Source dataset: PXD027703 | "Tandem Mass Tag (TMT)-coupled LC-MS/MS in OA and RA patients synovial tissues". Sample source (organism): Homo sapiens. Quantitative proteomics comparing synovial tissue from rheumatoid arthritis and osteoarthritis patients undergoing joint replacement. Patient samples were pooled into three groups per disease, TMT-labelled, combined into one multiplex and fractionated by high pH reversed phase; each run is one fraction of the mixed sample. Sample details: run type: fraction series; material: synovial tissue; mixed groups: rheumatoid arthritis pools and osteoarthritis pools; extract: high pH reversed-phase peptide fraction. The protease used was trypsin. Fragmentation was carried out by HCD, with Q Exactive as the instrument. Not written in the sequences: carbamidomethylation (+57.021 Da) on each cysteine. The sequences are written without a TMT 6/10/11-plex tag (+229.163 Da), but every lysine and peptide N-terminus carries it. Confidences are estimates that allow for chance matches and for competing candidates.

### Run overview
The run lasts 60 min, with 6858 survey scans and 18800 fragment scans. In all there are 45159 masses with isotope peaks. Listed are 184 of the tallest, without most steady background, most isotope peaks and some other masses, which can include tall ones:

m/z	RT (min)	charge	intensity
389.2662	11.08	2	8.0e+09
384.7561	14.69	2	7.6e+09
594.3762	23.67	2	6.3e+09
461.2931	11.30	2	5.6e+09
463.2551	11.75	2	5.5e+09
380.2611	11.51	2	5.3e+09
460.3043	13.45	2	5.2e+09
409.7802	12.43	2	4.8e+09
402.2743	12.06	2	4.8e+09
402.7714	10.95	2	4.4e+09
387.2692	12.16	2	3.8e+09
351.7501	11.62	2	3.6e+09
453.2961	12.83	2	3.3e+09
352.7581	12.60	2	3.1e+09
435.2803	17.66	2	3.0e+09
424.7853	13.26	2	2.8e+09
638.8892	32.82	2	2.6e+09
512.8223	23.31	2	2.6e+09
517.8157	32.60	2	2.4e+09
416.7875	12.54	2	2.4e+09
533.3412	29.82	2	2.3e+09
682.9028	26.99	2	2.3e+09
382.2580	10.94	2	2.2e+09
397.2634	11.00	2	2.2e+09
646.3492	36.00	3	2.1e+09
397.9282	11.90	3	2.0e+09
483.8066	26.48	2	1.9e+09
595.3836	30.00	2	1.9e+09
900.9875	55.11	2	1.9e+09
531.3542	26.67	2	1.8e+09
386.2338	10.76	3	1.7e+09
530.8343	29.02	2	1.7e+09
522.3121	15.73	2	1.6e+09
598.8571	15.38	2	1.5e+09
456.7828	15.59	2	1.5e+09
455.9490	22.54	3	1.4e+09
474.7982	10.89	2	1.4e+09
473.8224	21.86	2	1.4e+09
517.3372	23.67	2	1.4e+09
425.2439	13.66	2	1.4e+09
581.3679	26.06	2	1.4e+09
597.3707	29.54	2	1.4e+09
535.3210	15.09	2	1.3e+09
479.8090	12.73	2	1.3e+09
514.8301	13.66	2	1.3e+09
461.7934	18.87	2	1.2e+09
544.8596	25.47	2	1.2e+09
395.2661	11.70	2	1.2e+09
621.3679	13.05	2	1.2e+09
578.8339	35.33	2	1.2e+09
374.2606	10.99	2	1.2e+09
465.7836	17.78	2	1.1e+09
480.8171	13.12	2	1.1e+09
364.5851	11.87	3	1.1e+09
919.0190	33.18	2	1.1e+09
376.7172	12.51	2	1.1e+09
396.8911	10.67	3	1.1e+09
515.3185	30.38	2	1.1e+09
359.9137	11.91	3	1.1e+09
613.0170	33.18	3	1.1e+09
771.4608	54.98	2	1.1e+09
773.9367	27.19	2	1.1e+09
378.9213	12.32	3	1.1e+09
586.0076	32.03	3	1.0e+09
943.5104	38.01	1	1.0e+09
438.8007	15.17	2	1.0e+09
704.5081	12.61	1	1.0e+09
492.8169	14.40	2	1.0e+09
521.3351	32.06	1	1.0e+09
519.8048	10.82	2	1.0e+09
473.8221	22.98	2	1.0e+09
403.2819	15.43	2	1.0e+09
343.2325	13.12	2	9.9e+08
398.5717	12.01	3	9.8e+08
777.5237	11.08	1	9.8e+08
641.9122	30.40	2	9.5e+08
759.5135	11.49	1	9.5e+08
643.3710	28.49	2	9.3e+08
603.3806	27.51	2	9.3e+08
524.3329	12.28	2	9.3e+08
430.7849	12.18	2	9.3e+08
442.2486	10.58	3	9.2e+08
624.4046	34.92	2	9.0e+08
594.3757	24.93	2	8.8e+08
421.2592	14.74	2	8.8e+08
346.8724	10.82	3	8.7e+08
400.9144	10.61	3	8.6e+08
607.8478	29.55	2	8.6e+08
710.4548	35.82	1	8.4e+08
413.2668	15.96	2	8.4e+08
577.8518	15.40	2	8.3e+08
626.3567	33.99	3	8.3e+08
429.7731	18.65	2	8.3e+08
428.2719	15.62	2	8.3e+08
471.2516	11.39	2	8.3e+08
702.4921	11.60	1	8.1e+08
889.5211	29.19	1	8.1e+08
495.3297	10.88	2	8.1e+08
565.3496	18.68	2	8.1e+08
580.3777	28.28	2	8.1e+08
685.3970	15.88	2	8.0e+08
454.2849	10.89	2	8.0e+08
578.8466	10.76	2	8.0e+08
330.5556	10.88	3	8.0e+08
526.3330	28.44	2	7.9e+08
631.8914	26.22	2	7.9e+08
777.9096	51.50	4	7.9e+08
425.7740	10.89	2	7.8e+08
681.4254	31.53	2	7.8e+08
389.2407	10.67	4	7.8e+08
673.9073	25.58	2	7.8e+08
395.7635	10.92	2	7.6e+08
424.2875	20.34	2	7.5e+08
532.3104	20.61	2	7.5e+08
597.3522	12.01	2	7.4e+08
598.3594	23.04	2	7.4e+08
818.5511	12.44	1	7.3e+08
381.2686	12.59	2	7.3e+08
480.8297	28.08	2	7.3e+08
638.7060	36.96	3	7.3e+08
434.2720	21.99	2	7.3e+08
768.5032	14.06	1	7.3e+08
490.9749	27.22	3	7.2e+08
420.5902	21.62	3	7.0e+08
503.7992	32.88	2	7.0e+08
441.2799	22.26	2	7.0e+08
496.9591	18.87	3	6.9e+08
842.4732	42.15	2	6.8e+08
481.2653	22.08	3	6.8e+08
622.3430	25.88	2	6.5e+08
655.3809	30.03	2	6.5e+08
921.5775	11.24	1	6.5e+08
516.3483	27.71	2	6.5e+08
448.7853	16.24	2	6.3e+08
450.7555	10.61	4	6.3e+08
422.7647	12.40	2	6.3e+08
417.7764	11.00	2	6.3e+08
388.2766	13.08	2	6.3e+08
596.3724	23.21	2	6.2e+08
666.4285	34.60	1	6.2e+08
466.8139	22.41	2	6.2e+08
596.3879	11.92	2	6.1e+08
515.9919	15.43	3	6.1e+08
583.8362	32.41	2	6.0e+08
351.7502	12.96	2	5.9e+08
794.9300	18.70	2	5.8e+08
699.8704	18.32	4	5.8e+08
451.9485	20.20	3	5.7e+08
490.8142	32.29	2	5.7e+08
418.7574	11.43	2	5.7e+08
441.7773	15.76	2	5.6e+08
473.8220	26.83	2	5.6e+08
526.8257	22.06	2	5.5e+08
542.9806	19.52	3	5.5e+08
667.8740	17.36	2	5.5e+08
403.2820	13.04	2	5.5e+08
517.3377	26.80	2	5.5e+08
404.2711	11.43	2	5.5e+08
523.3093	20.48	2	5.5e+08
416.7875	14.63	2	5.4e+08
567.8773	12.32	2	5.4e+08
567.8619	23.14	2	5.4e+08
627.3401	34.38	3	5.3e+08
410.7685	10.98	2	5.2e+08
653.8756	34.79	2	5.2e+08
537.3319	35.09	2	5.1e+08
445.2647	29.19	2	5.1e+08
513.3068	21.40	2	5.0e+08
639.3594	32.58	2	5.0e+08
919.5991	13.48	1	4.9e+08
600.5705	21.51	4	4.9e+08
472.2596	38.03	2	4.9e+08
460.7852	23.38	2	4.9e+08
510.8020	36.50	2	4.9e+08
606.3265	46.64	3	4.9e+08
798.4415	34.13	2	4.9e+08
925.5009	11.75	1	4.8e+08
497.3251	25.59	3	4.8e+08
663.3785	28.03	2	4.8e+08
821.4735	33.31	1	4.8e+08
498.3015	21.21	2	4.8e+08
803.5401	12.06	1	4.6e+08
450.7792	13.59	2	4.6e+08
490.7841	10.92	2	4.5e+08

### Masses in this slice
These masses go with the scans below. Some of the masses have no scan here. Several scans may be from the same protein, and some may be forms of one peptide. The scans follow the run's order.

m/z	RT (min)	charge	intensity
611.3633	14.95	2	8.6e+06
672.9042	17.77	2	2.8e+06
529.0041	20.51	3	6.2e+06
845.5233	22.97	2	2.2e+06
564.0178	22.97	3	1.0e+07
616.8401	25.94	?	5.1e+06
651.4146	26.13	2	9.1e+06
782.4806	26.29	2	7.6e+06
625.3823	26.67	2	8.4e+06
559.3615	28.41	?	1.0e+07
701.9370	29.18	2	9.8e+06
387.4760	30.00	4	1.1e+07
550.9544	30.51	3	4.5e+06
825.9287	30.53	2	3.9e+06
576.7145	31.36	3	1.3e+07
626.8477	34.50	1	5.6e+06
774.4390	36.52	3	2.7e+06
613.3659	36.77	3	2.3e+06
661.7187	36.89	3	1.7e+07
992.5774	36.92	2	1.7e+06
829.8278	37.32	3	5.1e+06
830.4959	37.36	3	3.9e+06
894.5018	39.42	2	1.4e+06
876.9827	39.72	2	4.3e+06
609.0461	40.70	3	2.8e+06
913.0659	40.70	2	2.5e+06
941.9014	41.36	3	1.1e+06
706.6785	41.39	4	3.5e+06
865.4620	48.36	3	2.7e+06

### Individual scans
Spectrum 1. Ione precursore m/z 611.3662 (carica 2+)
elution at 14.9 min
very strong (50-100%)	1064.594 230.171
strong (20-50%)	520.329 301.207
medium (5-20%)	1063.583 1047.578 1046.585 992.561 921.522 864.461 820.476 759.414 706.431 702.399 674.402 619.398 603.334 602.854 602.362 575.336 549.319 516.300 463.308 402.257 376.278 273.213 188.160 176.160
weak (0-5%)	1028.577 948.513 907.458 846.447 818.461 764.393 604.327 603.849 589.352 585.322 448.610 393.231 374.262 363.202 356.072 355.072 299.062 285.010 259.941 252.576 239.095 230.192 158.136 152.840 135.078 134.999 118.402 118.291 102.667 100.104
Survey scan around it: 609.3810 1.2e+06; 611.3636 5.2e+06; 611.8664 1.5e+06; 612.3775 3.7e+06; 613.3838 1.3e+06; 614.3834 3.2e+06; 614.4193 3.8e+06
Peptide matches:
* ATNSVGSK (confident)
Source protein: Titin (TTN, Q8WZ42)
Annotation:
ion	m/z
tag ion	230.171
a1	273.213
b1	301.207
a2	374.262
y1	376.278
b2	402.257
y2	463.308
b3	516.300
y3	520.329
a4	575.336
b4-18	585.322
prec-18^2	602.362
prec-17^2	602.854
b4	603.334
y4	619.398
a5	674.402
b5	702.399
y5	706.431
b6	759.414
a7	818.461
y6	820.476
b7	846.447
y7	921.522

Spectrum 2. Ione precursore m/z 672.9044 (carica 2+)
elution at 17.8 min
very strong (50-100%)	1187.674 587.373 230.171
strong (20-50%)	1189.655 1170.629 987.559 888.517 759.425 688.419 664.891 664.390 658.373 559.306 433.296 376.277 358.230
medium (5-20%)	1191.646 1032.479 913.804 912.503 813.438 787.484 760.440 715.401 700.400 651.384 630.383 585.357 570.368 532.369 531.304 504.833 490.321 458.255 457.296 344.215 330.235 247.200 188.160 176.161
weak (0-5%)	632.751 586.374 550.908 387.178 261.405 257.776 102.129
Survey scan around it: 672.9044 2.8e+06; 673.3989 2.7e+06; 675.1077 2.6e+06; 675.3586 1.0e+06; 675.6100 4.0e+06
Peptide matches:
* QVQNNVGK (confident)
Source protein: Titin (TTN, Q8WZ42)
Annotation:
ion	m/z
tag ion	230.171
a1	330.235
b1	358.230
y1	376.277
y2	433.296
b2	457.296
y3	532.369
b3	585.357
prec-17^2	664.390
prec-17^2 iso1	664.891
y5	760.440
b5	813.438
y6	888.517
b6	912.503
y7	987.559

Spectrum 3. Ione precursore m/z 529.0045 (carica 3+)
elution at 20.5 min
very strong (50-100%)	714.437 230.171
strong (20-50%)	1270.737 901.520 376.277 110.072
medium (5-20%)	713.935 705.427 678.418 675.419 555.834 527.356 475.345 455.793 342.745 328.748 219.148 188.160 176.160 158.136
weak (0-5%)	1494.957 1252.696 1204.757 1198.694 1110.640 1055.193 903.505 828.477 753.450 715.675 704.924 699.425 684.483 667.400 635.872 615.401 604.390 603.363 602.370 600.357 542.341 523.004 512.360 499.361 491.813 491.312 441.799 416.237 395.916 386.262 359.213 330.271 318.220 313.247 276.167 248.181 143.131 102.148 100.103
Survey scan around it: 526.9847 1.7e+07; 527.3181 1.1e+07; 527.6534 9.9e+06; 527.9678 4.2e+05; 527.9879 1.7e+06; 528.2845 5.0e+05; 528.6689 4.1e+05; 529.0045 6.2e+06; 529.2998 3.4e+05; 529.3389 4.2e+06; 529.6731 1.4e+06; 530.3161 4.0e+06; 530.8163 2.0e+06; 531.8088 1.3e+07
Peptide matches:
* PKPEAEVK (confident)
Source protein: Titin (TTN, Q8WZ42)
Annotation:
ion	m/z
tag ion	230.171
b2^2	342.745
y1	376.277
b4^2	455.793
y2	475.345
b5^2	491.312
b5^2 iso1	491.813
prec-18^3	523.004
b6^2	555.834
y3	604.390
y4	675.419
b2	684.483
y6	901.520

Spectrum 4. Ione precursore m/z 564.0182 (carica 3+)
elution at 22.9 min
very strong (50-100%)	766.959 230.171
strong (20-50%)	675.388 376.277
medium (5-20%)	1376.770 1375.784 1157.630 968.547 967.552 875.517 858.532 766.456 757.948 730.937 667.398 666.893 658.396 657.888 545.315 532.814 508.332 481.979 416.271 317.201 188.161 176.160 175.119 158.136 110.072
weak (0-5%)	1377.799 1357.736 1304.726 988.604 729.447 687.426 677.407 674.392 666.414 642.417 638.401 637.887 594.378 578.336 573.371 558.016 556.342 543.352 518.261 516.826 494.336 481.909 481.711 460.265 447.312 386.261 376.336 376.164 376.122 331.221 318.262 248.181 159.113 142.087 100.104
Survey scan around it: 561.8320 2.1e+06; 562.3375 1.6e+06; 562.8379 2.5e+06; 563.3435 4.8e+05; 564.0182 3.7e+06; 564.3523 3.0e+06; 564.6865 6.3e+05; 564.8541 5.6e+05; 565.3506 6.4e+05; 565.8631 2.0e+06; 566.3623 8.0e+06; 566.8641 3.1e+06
Peptide matches:
* SVEIKPSDK (confident)
Source protein: Titin (TTN, Q8WZ42)
Annotation:
ion	m/z
tag ion	230.171
b1	317.201
y1	376.277
b2	416.271
b5^2	508.332
y5^2	516.826
b3	545.315
prec-18^3	558.016
y6^2	573.371
y3	578.336
y7^2	637.887
b8^2	657.888
b4	658.396
y4	675.388
y8^2	687.426

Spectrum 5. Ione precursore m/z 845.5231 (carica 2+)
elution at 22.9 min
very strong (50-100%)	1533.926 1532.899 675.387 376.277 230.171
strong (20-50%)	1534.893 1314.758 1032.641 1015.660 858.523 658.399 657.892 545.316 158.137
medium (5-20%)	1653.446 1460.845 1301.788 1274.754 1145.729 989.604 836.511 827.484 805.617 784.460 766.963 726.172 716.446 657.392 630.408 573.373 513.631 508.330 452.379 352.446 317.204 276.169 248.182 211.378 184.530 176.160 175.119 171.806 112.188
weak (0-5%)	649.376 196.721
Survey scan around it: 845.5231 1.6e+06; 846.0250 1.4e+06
Same neutral mass as scan 4, at another charge and at about the same time. The peaks in common include scan 4's b1, b3, b4, b5^2, b8^2, y1, y4 and y6^2.
Peptide matches:
* SVEIKPSDK (confident)
Source protein: Titin (TTN, Q8WZ42)
Annotation:
ion	m/z
tag ion	230.171
b1	317.204
y1	376.277
b5^2	508.330
b3	545.316
y6^2	573.373
a4	630.408
b8-17^2	649.376
b8^2	657.892
b4	658.399
y4	675.387
prec-18^2	836.511
b5	1015.660
y5	1032.641
y6	1145.729
y7	1274.754
b8	1314.758

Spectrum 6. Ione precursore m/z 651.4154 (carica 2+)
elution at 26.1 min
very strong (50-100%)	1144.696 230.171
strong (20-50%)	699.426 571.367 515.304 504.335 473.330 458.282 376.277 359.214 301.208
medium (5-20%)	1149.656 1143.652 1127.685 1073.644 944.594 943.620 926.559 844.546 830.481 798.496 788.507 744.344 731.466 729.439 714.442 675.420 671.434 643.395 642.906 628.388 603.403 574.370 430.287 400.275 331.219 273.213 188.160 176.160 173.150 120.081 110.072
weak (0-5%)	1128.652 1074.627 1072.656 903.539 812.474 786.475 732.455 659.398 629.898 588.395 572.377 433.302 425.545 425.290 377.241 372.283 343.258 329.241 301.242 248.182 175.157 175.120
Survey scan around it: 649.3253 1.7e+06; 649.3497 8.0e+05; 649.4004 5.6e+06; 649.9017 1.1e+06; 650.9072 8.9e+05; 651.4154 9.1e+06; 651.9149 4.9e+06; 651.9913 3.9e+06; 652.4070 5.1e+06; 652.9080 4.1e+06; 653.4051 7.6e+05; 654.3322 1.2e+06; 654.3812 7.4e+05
Peptide matches:
* EVIQVQK (confident)
Source protein: Titin (TTN, Q8WZ42)
Annotation:
ion	m/z
tag ion	230.171
a1	331.219
b1	359.214
y1	376.277
a2	430.287
b2	458.282
y2	504.335
b3	571.367
y3	603.403
prec-17^2	642.906
a4	671.434
b4	699.426
y4-17	714.442
y4	731.466
b5	798.496
y5	844.546
b6	926.559
y6	943.620

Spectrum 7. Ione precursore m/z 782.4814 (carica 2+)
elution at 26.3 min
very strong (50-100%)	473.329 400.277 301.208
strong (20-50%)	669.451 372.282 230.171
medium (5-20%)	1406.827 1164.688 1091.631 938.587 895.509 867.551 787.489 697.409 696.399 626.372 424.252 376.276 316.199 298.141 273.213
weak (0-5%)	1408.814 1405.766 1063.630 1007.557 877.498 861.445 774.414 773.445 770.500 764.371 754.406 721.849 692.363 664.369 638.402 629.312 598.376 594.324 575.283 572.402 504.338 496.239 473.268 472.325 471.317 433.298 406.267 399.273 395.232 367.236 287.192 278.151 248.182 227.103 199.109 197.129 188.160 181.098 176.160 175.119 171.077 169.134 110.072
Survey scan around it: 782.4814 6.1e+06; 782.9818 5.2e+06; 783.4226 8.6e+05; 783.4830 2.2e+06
Peptide matches:
* AVPEAPTPVPK (confident)
Source protein: Titin (TTN, Q8WZ42)
Annotation:
ion	m/z
int. VP-28	169.134
int. PT-18	181.098
int. VP	197.129
int. PT	199.109
int. PE	227.103
tag ion	230.171
a1	273.213
int. PEA	298.141
b1	301.208
a2	372.282
y1	376.276
int. PTPV	395.232
b2	400.277
y2	473.329
int. PEAPT	496.239
y3	572.402
a4	598.376
b4	626.372
y4	669.451
b5	697.409
y5	770.500
y6	867.551
b7-18	877.498
b7	895.509
y7	938.587
a9	1063.630
b9	1091.631
y9	1164.688

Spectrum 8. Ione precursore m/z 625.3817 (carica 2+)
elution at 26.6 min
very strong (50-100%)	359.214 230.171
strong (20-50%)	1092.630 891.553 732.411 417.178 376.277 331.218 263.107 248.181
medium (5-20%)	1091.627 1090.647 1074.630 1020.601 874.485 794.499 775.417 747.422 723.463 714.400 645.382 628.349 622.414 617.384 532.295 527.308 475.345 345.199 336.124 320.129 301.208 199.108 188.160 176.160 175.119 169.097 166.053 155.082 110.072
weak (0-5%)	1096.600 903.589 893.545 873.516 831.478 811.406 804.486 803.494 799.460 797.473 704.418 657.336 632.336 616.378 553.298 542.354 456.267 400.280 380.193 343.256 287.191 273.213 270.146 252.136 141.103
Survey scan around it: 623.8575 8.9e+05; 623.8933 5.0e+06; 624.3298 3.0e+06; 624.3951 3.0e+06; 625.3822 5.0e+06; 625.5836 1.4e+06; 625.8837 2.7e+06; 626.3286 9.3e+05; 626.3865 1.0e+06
Peptide matches:
* EPATFVK (confident)
Source protein: Titin (TTN, Q8WZ42)
Annotation:
ion	m/z
tag ion	230.171
int. PAT-18	252.136
int. PAT	270.146
a1	331.218
b1	359.214
y1	376.277
b2	456.267
y2	475.345
b3	527.308
prec-18^2	616.378
y3	622.414
b4	628.349
y4	723.463
a5	747.422
b5	775.417
y5	794.499
b6	874.485
y6	891.553

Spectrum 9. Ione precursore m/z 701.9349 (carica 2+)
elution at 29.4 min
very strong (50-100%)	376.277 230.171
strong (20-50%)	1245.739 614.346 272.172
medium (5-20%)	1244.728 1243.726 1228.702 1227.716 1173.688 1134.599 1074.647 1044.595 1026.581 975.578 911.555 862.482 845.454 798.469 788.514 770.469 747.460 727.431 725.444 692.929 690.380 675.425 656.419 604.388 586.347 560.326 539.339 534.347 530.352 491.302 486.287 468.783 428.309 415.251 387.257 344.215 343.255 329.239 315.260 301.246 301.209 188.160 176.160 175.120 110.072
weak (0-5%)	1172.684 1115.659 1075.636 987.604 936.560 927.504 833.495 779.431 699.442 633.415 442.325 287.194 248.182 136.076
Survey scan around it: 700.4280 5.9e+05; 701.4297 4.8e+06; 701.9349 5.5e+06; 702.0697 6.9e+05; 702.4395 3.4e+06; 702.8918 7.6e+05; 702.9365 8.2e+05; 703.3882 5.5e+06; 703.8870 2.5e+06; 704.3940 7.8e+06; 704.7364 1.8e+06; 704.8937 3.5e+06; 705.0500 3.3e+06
Peptide matches:
* VVIDNVGTK (fairly confident)
Source protein: Titin (TTN, Q8WZ42)
Annotation:
ion	m/z
tag ion	230.171
a1	301.246
b1	329.239
y1	376.277
b2	428.309
y3	534.347
y4	633.415
b4	656.419
prec-18^2	692.929
y5	747.460
b5	770.469
y6-17	845.454
y6	862.482
y7	975.578
y8	1074.647

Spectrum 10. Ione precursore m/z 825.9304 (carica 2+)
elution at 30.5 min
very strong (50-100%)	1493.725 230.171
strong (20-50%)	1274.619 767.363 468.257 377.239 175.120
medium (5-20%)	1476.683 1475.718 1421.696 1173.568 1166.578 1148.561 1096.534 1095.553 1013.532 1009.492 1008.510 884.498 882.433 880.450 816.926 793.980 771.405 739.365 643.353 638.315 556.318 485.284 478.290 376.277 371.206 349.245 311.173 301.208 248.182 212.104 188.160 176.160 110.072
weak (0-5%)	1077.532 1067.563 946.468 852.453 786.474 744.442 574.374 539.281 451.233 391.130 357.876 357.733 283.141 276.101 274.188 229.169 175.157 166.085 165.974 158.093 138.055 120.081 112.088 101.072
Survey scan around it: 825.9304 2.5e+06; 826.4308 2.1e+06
Peptide matches:
* FTCEIQSAPNVR (confident)
Source protein: Titin (TTN, Q8WZ42)
Annotation:
ion	m/z
immonium Q	101.072
immonium R-17	112.088
immonium F	120.081
y1-17	158.093
y1	175.120
int. PN	212.104
tag ion	230.171
y2	274.188
int. APN	283.141
int. PNV	311.173
a1	349.245
y3-17	371.206
b1	377.239
int. TCE	391.130
y4-17	468.257
b2	478.290
y4	485.284
y5	556.318
b3	638.315
y6	643.353
a4	739.365
b4	767.363
y7	771.405
prec-18^2	816.926
a5	852.453
b5	880.450
y8	884.498
b6	1008.510
y9	1013.532
b7-18	1077.532
b7	1095.553
b8-18	1148.561
b8	1166.578
y10	1173.568
y11	1274.619

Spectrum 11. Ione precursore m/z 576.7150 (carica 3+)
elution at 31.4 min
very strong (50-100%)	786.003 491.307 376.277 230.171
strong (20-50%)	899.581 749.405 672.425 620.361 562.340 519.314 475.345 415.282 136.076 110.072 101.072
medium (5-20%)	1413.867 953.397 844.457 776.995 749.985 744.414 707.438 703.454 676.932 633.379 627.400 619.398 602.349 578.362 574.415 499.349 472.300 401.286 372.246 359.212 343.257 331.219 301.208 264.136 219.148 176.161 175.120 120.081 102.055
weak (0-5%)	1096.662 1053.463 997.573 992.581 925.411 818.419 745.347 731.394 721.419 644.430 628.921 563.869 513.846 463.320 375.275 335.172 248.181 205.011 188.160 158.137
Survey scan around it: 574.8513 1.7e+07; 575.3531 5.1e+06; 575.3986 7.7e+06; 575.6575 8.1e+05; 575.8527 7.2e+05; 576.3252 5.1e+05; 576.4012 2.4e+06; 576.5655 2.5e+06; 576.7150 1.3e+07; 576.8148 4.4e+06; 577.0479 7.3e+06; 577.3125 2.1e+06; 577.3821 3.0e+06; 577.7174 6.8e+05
Peptide matches:
* ELKPVEVVK (confident)
Source protein: Titin (TTN, Q8WZ42)
Annotation:
ion	m/z
immonium E	102.055
tag ion	230.171
a1	331.219
b1	359.212
y1	376.277
b3^2	415.282
b2	472.300
y2	475.345
y3	574.415
b7^2	627.400
y7^2	628.921
b8^2	676.932
y4	703.454
y6	899.581

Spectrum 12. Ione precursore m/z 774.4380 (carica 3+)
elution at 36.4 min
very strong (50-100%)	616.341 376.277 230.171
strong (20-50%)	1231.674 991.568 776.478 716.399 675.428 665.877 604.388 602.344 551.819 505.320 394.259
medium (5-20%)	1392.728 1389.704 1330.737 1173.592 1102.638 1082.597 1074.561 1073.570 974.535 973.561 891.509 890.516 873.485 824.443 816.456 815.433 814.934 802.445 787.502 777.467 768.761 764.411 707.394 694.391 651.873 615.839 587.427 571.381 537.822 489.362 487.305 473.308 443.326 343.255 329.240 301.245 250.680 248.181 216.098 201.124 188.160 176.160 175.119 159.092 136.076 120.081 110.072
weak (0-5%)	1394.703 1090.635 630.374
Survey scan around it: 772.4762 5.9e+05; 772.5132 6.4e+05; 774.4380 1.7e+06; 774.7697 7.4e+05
Peptide matches:
* KAEWEEVTNTAVEK (confident)
Source protein: Titin (TTN, Q8WZ42)
Annotation:
ion	m/z
immonium W	159.092
int. VT	201.124
int. TN	216.098
tag ion	230.171
y1	376.277
b3^2	394.259
y2	505.320
b5^2	551.819
b1	587.427
y3	604.388
b6^2	616.341
b7^2	665.877
y4	675.428
b8-18^2	707.394
b8^2	716.399
b9-18^2	764.411
prec-17^3	768.761
y5	776.478
b10-18^2	814.934
b10-17^2	815.433
y6-17	873.485
y6	890.516
y7-18	973.561
y7-17	974.535
y7	991.568
y8	1090.635
b5	1102.638
b6	1231.674
b7	1330.737

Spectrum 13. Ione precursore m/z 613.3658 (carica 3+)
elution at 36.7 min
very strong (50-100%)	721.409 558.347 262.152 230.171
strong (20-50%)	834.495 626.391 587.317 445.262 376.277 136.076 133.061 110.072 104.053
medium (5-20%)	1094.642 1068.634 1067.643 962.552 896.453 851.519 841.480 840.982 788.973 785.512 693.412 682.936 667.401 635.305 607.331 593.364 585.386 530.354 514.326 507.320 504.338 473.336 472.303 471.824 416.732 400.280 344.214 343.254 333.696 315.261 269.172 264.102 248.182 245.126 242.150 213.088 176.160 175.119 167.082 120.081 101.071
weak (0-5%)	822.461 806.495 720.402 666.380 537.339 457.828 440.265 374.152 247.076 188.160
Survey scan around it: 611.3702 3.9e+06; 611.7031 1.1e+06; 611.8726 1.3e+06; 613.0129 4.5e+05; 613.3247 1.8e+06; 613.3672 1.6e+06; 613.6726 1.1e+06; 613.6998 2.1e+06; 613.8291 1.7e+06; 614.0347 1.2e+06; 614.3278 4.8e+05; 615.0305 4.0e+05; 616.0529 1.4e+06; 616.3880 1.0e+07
Peptide matches:
* LELKPPDIPDSR (confident)
Source protein: Titin (TTN, Q8WZ42)
Annotation:
ion	m/z
y1	175.119
tag ion	230.171
y2-17	245.126
y2	262.152
a1	315.261
b1	343.254
b4^2	471.824
b2	472.303
b3	585.386
y5	587.317
b7^2	626.391
int. PPDIPD	635.305
int. KPPD	667.401
b8^2	682.936
b10^2	788.973
y8	896.453

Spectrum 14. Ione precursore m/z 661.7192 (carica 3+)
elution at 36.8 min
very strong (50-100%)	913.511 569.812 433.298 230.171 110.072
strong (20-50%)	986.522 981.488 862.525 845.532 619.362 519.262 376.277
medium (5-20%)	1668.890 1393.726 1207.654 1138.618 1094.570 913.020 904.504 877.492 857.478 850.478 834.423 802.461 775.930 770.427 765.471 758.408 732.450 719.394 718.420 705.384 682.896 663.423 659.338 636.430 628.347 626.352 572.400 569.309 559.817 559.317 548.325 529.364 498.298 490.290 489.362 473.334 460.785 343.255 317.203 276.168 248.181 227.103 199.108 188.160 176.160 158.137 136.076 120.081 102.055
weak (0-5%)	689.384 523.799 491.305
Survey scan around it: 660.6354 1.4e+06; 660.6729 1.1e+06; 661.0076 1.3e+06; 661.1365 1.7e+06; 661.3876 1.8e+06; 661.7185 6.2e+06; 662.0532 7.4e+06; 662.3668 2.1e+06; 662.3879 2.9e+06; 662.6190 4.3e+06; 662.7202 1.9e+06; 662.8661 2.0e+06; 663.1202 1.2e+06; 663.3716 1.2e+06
Peptide matches:
* SSDKFDIIADGK (confident)
Source protein: Titin (TTN, Q8WZ42)
Annotation:
ion	m/z
immonium F	120.081
tag ion	230.171
b1	317.203
y1	376.277
y2	433.298
b3	519.262
y3	548.325
b6^2	569.812
y4	619.362
b7^2	626.352
b8^2	682.896
b9^2	718.420
y5	732.450
b10^2	775.930
y6	845.532
b6	1138.618

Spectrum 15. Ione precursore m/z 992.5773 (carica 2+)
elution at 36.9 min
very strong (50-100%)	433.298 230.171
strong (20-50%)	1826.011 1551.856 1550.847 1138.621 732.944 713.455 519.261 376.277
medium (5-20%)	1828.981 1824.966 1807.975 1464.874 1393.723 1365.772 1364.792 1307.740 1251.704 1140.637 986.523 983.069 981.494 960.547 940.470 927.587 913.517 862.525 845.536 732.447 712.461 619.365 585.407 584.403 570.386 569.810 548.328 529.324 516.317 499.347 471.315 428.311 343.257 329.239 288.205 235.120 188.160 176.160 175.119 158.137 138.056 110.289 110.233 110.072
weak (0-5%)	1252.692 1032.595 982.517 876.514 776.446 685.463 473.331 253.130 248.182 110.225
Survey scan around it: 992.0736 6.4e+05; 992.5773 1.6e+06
Peptide matches:
* SSDKFDIIADGK picked at isotope +1 (confident)
Source protein: Titin (TTN, Q8WZ42)
Annotation:
ion	m/z
tag ion	230.171
y1	376.277
y2	433.298
b3	519.261
y3	548.328
b6^2	569.810
y4	619.365
y5	732.447
y9^2	732.944
y6	845.536
b4	876.514
y7	960.547
prec-18^2	983.069
b6	1138.621
b7	1251.704
b8	1364.792
y9	1464.874
b10	1550.847
b10 iso1	1551.856

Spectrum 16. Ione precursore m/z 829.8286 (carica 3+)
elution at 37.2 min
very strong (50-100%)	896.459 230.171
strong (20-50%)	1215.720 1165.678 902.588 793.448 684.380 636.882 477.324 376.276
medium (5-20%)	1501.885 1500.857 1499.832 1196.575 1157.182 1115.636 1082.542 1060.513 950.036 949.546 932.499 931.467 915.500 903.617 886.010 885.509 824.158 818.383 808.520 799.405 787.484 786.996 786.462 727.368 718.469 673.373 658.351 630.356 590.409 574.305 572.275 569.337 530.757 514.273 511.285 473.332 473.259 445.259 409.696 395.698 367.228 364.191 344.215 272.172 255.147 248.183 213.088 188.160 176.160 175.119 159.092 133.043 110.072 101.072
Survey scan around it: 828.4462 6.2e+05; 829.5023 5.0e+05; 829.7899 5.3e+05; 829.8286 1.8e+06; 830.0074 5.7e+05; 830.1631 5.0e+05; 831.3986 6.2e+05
Peptide matches:
* NETVIEKPTDALQITK (confident)
Source protein: Titin (TTN, Q8WZ42)
Annotation:
ion	m/z
immonium Q	101.072
tag ion	230.171
b1	344.215
y1	376.276
a2	445.259
b2	473.259
y2	477.324
b3	574.305
y3	590.409
b7^2	636.882
b4	673.373
y4	718.469
b5	786.462
y10^2	786.996
b10^2	793.448
prec-17^3	824.158
b12^2	885.509
b12^2 iso1	886.010
y6	902.588
b6	915.500
b13^2	949.546
y9	1215.720

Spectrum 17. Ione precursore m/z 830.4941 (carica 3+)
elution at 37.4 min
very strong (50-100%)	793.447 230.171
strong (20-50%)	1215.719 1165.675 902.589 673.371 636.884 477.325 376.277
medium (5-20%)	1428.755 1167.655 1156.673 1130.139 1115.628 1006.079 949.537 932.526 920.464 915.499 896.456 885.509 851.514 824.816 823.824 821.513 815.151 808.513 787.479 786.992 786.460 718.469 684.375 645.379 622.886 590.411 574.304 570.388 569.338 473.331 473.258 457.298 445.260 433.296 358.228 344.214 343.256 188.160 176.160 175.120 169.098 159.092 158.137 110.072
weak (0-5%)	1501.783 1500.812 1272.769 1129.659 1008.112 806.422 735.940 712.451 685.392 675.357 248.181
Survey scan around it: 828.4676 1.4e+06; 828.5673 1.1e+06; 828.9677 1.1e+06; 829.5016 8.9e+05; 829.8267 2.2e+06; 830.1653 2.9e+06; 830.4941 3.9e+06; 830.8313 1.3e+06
Peptide matches:
* NETVIEKPTDALQITK picked at isotope +2 (confident)
Source protein: Titin (TTN, Q8WZ42)
Annotation:
ion	m/z
tag ion	230.171
b1	344.214
y1	376.277
a2	445.260
b2	473.258
y2	477.325
b3	574.304
y3	590.411
b7^2	636.884
a4	645.379
b4	673.371
y4	718.469
b9^2	735.940
b5	786.460
y10^2	786.992
b10^2	793.447
prec-18^3	823.824
y11^2	851.514
b12^2	885.509
y6	902.589
b6	915.499
b13^2	949.537
b14^2	1006.079
y14^2	1008.112
y9	1215.719
b7	1272.769

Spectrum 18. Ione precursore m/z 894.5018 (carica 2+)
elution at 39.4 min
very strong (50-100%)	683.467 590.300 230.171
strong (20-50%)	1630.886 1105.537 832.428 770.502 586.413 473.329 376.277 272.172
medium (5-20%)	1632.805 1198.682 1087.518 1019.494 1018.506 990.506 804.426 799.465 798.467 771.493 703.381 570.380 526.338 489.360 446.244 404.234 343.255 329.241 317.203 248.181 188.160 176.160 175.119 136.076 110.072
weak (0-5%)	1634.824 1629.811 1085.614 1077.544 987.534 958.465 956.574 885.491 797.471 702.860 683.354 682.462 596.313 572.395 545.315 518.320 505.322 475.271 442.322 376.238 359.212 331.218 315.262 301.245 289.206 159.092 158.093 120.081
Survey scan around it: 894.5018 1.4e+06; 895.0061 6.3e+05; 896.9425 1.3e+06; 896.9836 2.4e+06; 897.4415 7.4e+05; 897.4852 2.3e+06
Peptide matches:
* SSADLEWSPPLK (confident)
Source protein: Titin (TTN, Q8WZ42)
Annotation:
ion	m/z
immonium W	159.092
tag ion	230.171
a1	289.206
b1	317.203
a2	376.238
y1	376.277
b2	404.234
b3	475.271
y2	489.360
y3	586.413
b4	590.300
y4	683.467
b5	703.381
y5	770.502
a6	804.426
b6	832.428
prec-18^2	885.491
y6	956.574
a7	990.506
b7	1018.506
a8	1077.544
y7	1085.614
b8-18	1087.518
b8	1105.537

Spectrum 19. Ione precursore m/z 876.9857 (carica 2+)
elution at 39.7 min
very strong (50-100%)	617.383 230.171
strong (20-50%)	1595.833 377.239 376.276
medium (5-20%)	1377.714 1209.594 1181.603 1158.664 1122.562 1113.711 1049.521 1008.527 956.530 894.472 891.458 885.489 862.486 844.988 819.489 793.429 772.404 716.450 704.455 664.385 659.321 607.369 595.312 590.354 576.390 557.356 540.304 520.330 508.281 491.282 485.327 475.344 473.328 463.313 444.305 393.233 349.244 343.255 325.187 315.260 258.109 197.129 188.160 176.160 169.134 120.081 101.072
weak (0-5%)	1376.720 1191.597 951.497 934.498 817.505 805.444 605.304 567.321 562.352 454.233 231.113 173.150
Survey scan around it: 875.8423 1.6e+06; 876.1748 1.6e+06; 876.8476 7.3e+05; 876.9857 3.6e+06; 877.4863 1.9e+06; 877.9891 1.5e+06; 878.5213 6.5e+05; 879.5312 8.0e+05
Peptide matches:
* FMSPLEDQTVK (confident)
Source protein: Titin (TTN, Q8WZ42)
Annotation:
ion	m/z
immonium Q	101.072
immonium F	120.081
tag ion	230.171
a1	349.244
y1	376.276
b1	377.239
y2	475.344
b2	508.281
a3	567.321
y3	576.390
b3	595.312
y4	704.455
b5	805.444
y5	819.489
b6	934.498
b7	1049.521
y8	1158.664
y10	1376.720
b10	1377.714
Looks chimeric with: ITYGETGGNSPVQEFTVPGSK (3+), giving b2 444.305, y3 520.330, b3 607.369, y4 617.383, b4 664.385, y5 716.450, b5 793.429, y6 817.505, b7 951.497, b8 1008.527, b9 1122.562, b10 1209.594

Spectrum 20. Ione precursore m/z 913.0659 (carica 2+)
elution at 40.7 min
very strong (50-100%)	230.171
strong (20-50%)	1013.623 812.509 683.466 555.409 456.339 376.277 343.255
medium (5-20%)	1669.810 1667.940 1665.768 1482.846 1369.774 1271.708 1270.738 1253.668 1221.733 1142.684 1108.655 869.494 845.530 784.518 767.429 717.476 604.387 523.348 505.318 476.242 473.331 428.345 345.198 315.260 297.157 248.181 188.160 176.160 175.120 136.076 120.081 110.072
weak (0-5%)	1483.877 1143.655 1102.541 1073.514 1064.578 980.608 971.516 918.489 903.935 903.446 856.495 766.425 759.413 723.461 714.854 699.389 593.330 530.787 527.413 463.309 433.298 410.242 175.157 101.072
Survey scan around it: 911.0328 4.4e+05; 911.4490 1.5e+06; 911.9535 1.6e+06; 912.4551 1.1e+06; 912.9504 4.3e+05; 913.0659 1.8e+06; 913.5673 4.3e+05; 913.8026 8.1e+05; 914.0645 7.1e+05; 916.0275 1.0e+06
Peptide matches:
* LLVQEPAQIVEK (confident)
Source protein: Titin (TTN, Q8WZ42)
Annotation:
ion	m/z
immonium Q	101.072
tag ion	230.171
int. PAQ	297.157
a1	315.260
b1	343.255
y1	376.277
int. PAQI	410.242
a2	428.345
b2	456.339
y2	505.318
a3	527.413
b3	555.409
y3	604.387
b4	683.466
y4	717.476
a5	784.518
b5	812.509
y5	845.530
b7	980.608
y7	1013.623
b8	1108.655
b9	1221.733
y9	1270.738
y10	1369.774

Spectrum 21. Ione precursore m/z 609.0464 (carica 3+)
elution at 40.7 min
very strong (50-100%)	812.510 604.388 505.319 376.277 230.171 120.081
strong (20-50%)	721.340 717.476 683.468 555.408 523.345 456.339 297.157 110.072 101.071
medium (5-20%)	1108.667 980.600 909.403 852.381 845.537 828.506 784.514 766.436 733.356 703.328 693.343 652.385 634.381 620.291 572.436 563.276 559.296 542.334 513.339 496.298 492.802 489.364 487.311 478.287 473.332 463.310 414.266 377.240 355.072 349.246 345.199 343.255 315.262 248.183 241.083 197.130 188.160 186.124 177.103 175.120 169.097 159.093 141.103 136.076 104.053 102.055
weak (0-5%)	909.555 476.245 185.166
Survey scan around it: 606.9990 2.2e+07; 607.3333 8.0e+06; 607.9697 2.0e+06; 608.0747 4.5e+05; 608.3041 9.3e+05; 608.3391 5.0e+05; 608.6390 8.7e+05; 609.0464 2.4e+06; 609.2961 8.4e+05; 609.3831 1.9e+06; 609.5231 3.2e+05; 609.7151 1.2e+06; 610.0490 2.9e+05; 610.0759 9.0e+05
Same neutral mass as scan 20, in a different charge state and at about the same time. The peaks in common include scan 20's b5, b7, b8, y1, y2, y3, y4 and y5.
Peptide matches:
* LLVQEPAQIVEK (confident)
Source protein: Titin (TTN, Q8WZ42)
Annotation:
ion	m/z
immonium Q	101.071
immonium E	102.055
int. PA-28	141.103
int. PA	169.097
tag ion	230.171
int. PAQ	297.157
a1	315.262
b1	343.255
y1	376.277
y5-18^2	414.266
b2	456.339
y2-18	487.311
y2	505.319
b3	555.408
y3	604.388
b4	683.468
y4	717.476
a5	784.514
b5	812.510
y5-17	828.506
y5	845.537
b6	909.555
b7	980.600
b8	1108.667

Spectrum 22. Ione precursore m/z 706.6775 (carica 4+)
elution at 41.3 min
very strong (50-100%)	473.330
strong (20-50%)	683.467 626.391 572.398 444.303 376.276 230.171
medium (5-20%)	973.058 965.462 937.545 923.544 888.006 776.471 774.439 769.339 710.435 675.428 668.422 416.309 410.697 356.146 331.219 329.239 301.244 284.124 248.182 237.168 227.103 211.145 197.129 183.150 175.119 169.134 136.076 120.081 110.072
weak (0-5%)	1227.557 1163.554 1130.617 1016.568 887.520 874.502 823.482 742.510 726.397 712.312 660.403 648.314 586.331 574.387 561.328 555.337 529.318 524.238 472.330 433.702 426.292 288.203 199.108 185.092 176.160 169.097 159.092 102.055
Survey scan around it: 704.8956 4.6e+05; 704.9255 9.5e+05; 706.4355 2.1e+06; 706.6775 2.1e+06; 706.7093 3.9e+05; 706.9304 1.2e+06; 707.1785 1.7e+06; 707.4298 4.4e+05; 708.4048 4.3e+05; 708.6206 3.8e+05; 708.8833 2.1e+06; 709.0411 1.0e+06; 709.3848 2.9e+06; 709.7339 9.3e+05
Peptide matches:
* VPELPEKPAPEEVAPVPIPK (confident)
Source protein: Titin (TTN, Q8WZ42)
Annotation:
ion	m/z
immonium E	102.055
int. PA	169.097
int. PV-28	169.134
int. LP-28	183.150
int. PV	197.129
int. PE-28	199.108
int. LP	211.145
int. PE	227.103
tag ion	230.171
y2^2	237.168
a1	301.244
b1	329.239
int. PEE	356.146
y1	376.276
b2	426.292
y2	473.330
int. PAPEE	524.238
b3	555.337
b7^2	626.391
b4	668.422
y4	683.467
b9^2	710.435
b11^2	823.482
b12^2	888.006
int. PELPEK	923.544
b13^2	937.545
b14^2	973.058

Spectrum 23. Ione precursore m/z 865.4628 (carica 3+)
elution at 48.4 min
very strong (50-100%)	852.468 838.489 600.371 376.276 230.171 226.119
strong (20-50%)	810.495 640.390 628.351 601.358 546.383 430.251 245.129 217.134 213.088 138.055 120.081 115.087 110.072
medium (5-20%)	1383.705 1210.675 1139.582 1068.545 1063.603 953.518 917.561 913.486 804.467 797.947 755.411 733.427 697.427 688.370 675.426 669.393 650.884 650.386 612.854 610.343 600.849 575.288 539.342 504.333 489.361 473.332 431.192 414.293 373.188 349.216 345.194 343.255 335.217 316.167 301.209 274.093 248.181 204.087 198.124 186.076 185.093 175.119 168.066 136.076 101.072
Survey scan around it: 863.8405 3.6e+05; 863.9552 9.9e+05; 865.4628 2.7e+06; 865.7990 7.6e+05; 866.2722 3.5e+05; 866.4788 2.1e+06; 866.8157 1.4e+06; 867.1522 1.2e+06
Peptide matches:
* AEPTPLPQFPFADTPDTYK picked at isotope +1 (confident)
Source protein: Titin (TTN, Q8WZ42)
Annotation:
ion	m/z
immonium Q	101.072
immonium F	120.081
immonium Y	136.076
tag ion	230.171
b1	301.209
int. PFA	316.167
int. PQF	373.188
y1	376.276
b2	430.251
int. PFAD	431.192
y2	539.342
b4-18	610.343
b4	628.351
y3	640.390
y4	755.411
a6	810.495
b6	838.489
y5	852.468
y6	953.518
b8	1063.603
y7	1068.545
y8	1139.582
b9	1210.675
y10	1383.705

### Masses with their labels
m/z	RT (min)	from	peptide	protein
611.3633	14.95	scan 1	ATNSVGSK	TTN
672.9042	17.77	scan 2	QVQNNVGK	TTN
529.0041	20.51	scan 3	PKPEAEVK	TTN
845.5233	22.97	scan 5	SVEIKPSDK	TTN
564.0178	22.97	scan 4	SVEIKPSDK	TTN
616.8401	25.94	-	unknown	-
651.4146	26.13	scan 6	EVIQVQK	TTN
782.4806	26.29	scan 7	AVPEAPTPVPK	TTN
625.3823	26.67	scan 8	EPATFVK	TTN
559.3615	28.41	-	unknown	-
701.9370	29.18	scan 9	VVIDNVGTK	TTN
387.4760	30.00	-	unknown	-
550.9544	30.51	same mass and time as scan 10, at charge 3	FTCEIQSAPNVR	TTN
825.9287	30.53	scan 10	FTCEIQSAPNVR	TTN
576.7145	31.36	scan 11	ELKPVEVVK	TTN
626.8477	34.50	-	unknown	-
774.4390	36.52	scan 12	KAEWEEVTNTAVEK	TTN
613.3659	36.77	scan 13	LELKPPDIPDSR	TTN
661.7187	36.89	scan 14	SSDKFDIIADGK	TTN
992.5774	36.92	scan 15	SSDKFDIIADGK picked at isotope +1	TTN
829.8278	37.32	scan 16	NETVIEKPTDALQITK	TTN
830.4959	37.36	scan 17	NETVIEKPTDALQITK picked at isotope +2	TTN
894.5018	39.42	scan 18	SSADLEWSPPLK	TTN
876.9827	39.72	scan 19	FMSPLEDQTVK	TTN
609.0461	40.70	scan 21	LLVQEPAQIVEK	TTN
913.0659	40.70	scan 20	LLVQEPAQIVEK	TTN
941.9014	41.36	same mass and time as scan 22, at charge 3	VPELPEKPAPEEVAPVPIPK	TTN
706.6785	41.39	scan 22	VPELPEKPAPEEVAPVPIPK	TTN
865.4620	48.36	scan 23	AEPTPLPQFPFADTPDTYK picked at isotope +1	TTN

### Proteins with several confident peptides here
- Scans 1, 2, 3, 4, 5, 6, 7, 8, 9, 10, 11, 12, 13, 14, 15, 16, 17, 18, 19, 20, 21, 22 and 23: 19 peptides of Titin (TTN, Q8WZ42). These scans cover residues 873-891, 2831-2839, 4402-4413, 5114-5121, 5887-5895, 6062-6073, 6704-6711, 7852-7858, 9857-9868, 10075-10081, 10215-10234, 11203-11213, 11950-11957, 12453-12464, 12503-12513, 16077-16085, 16362-16377, 16470-16483 and 17362-17373 of its 34350 residues.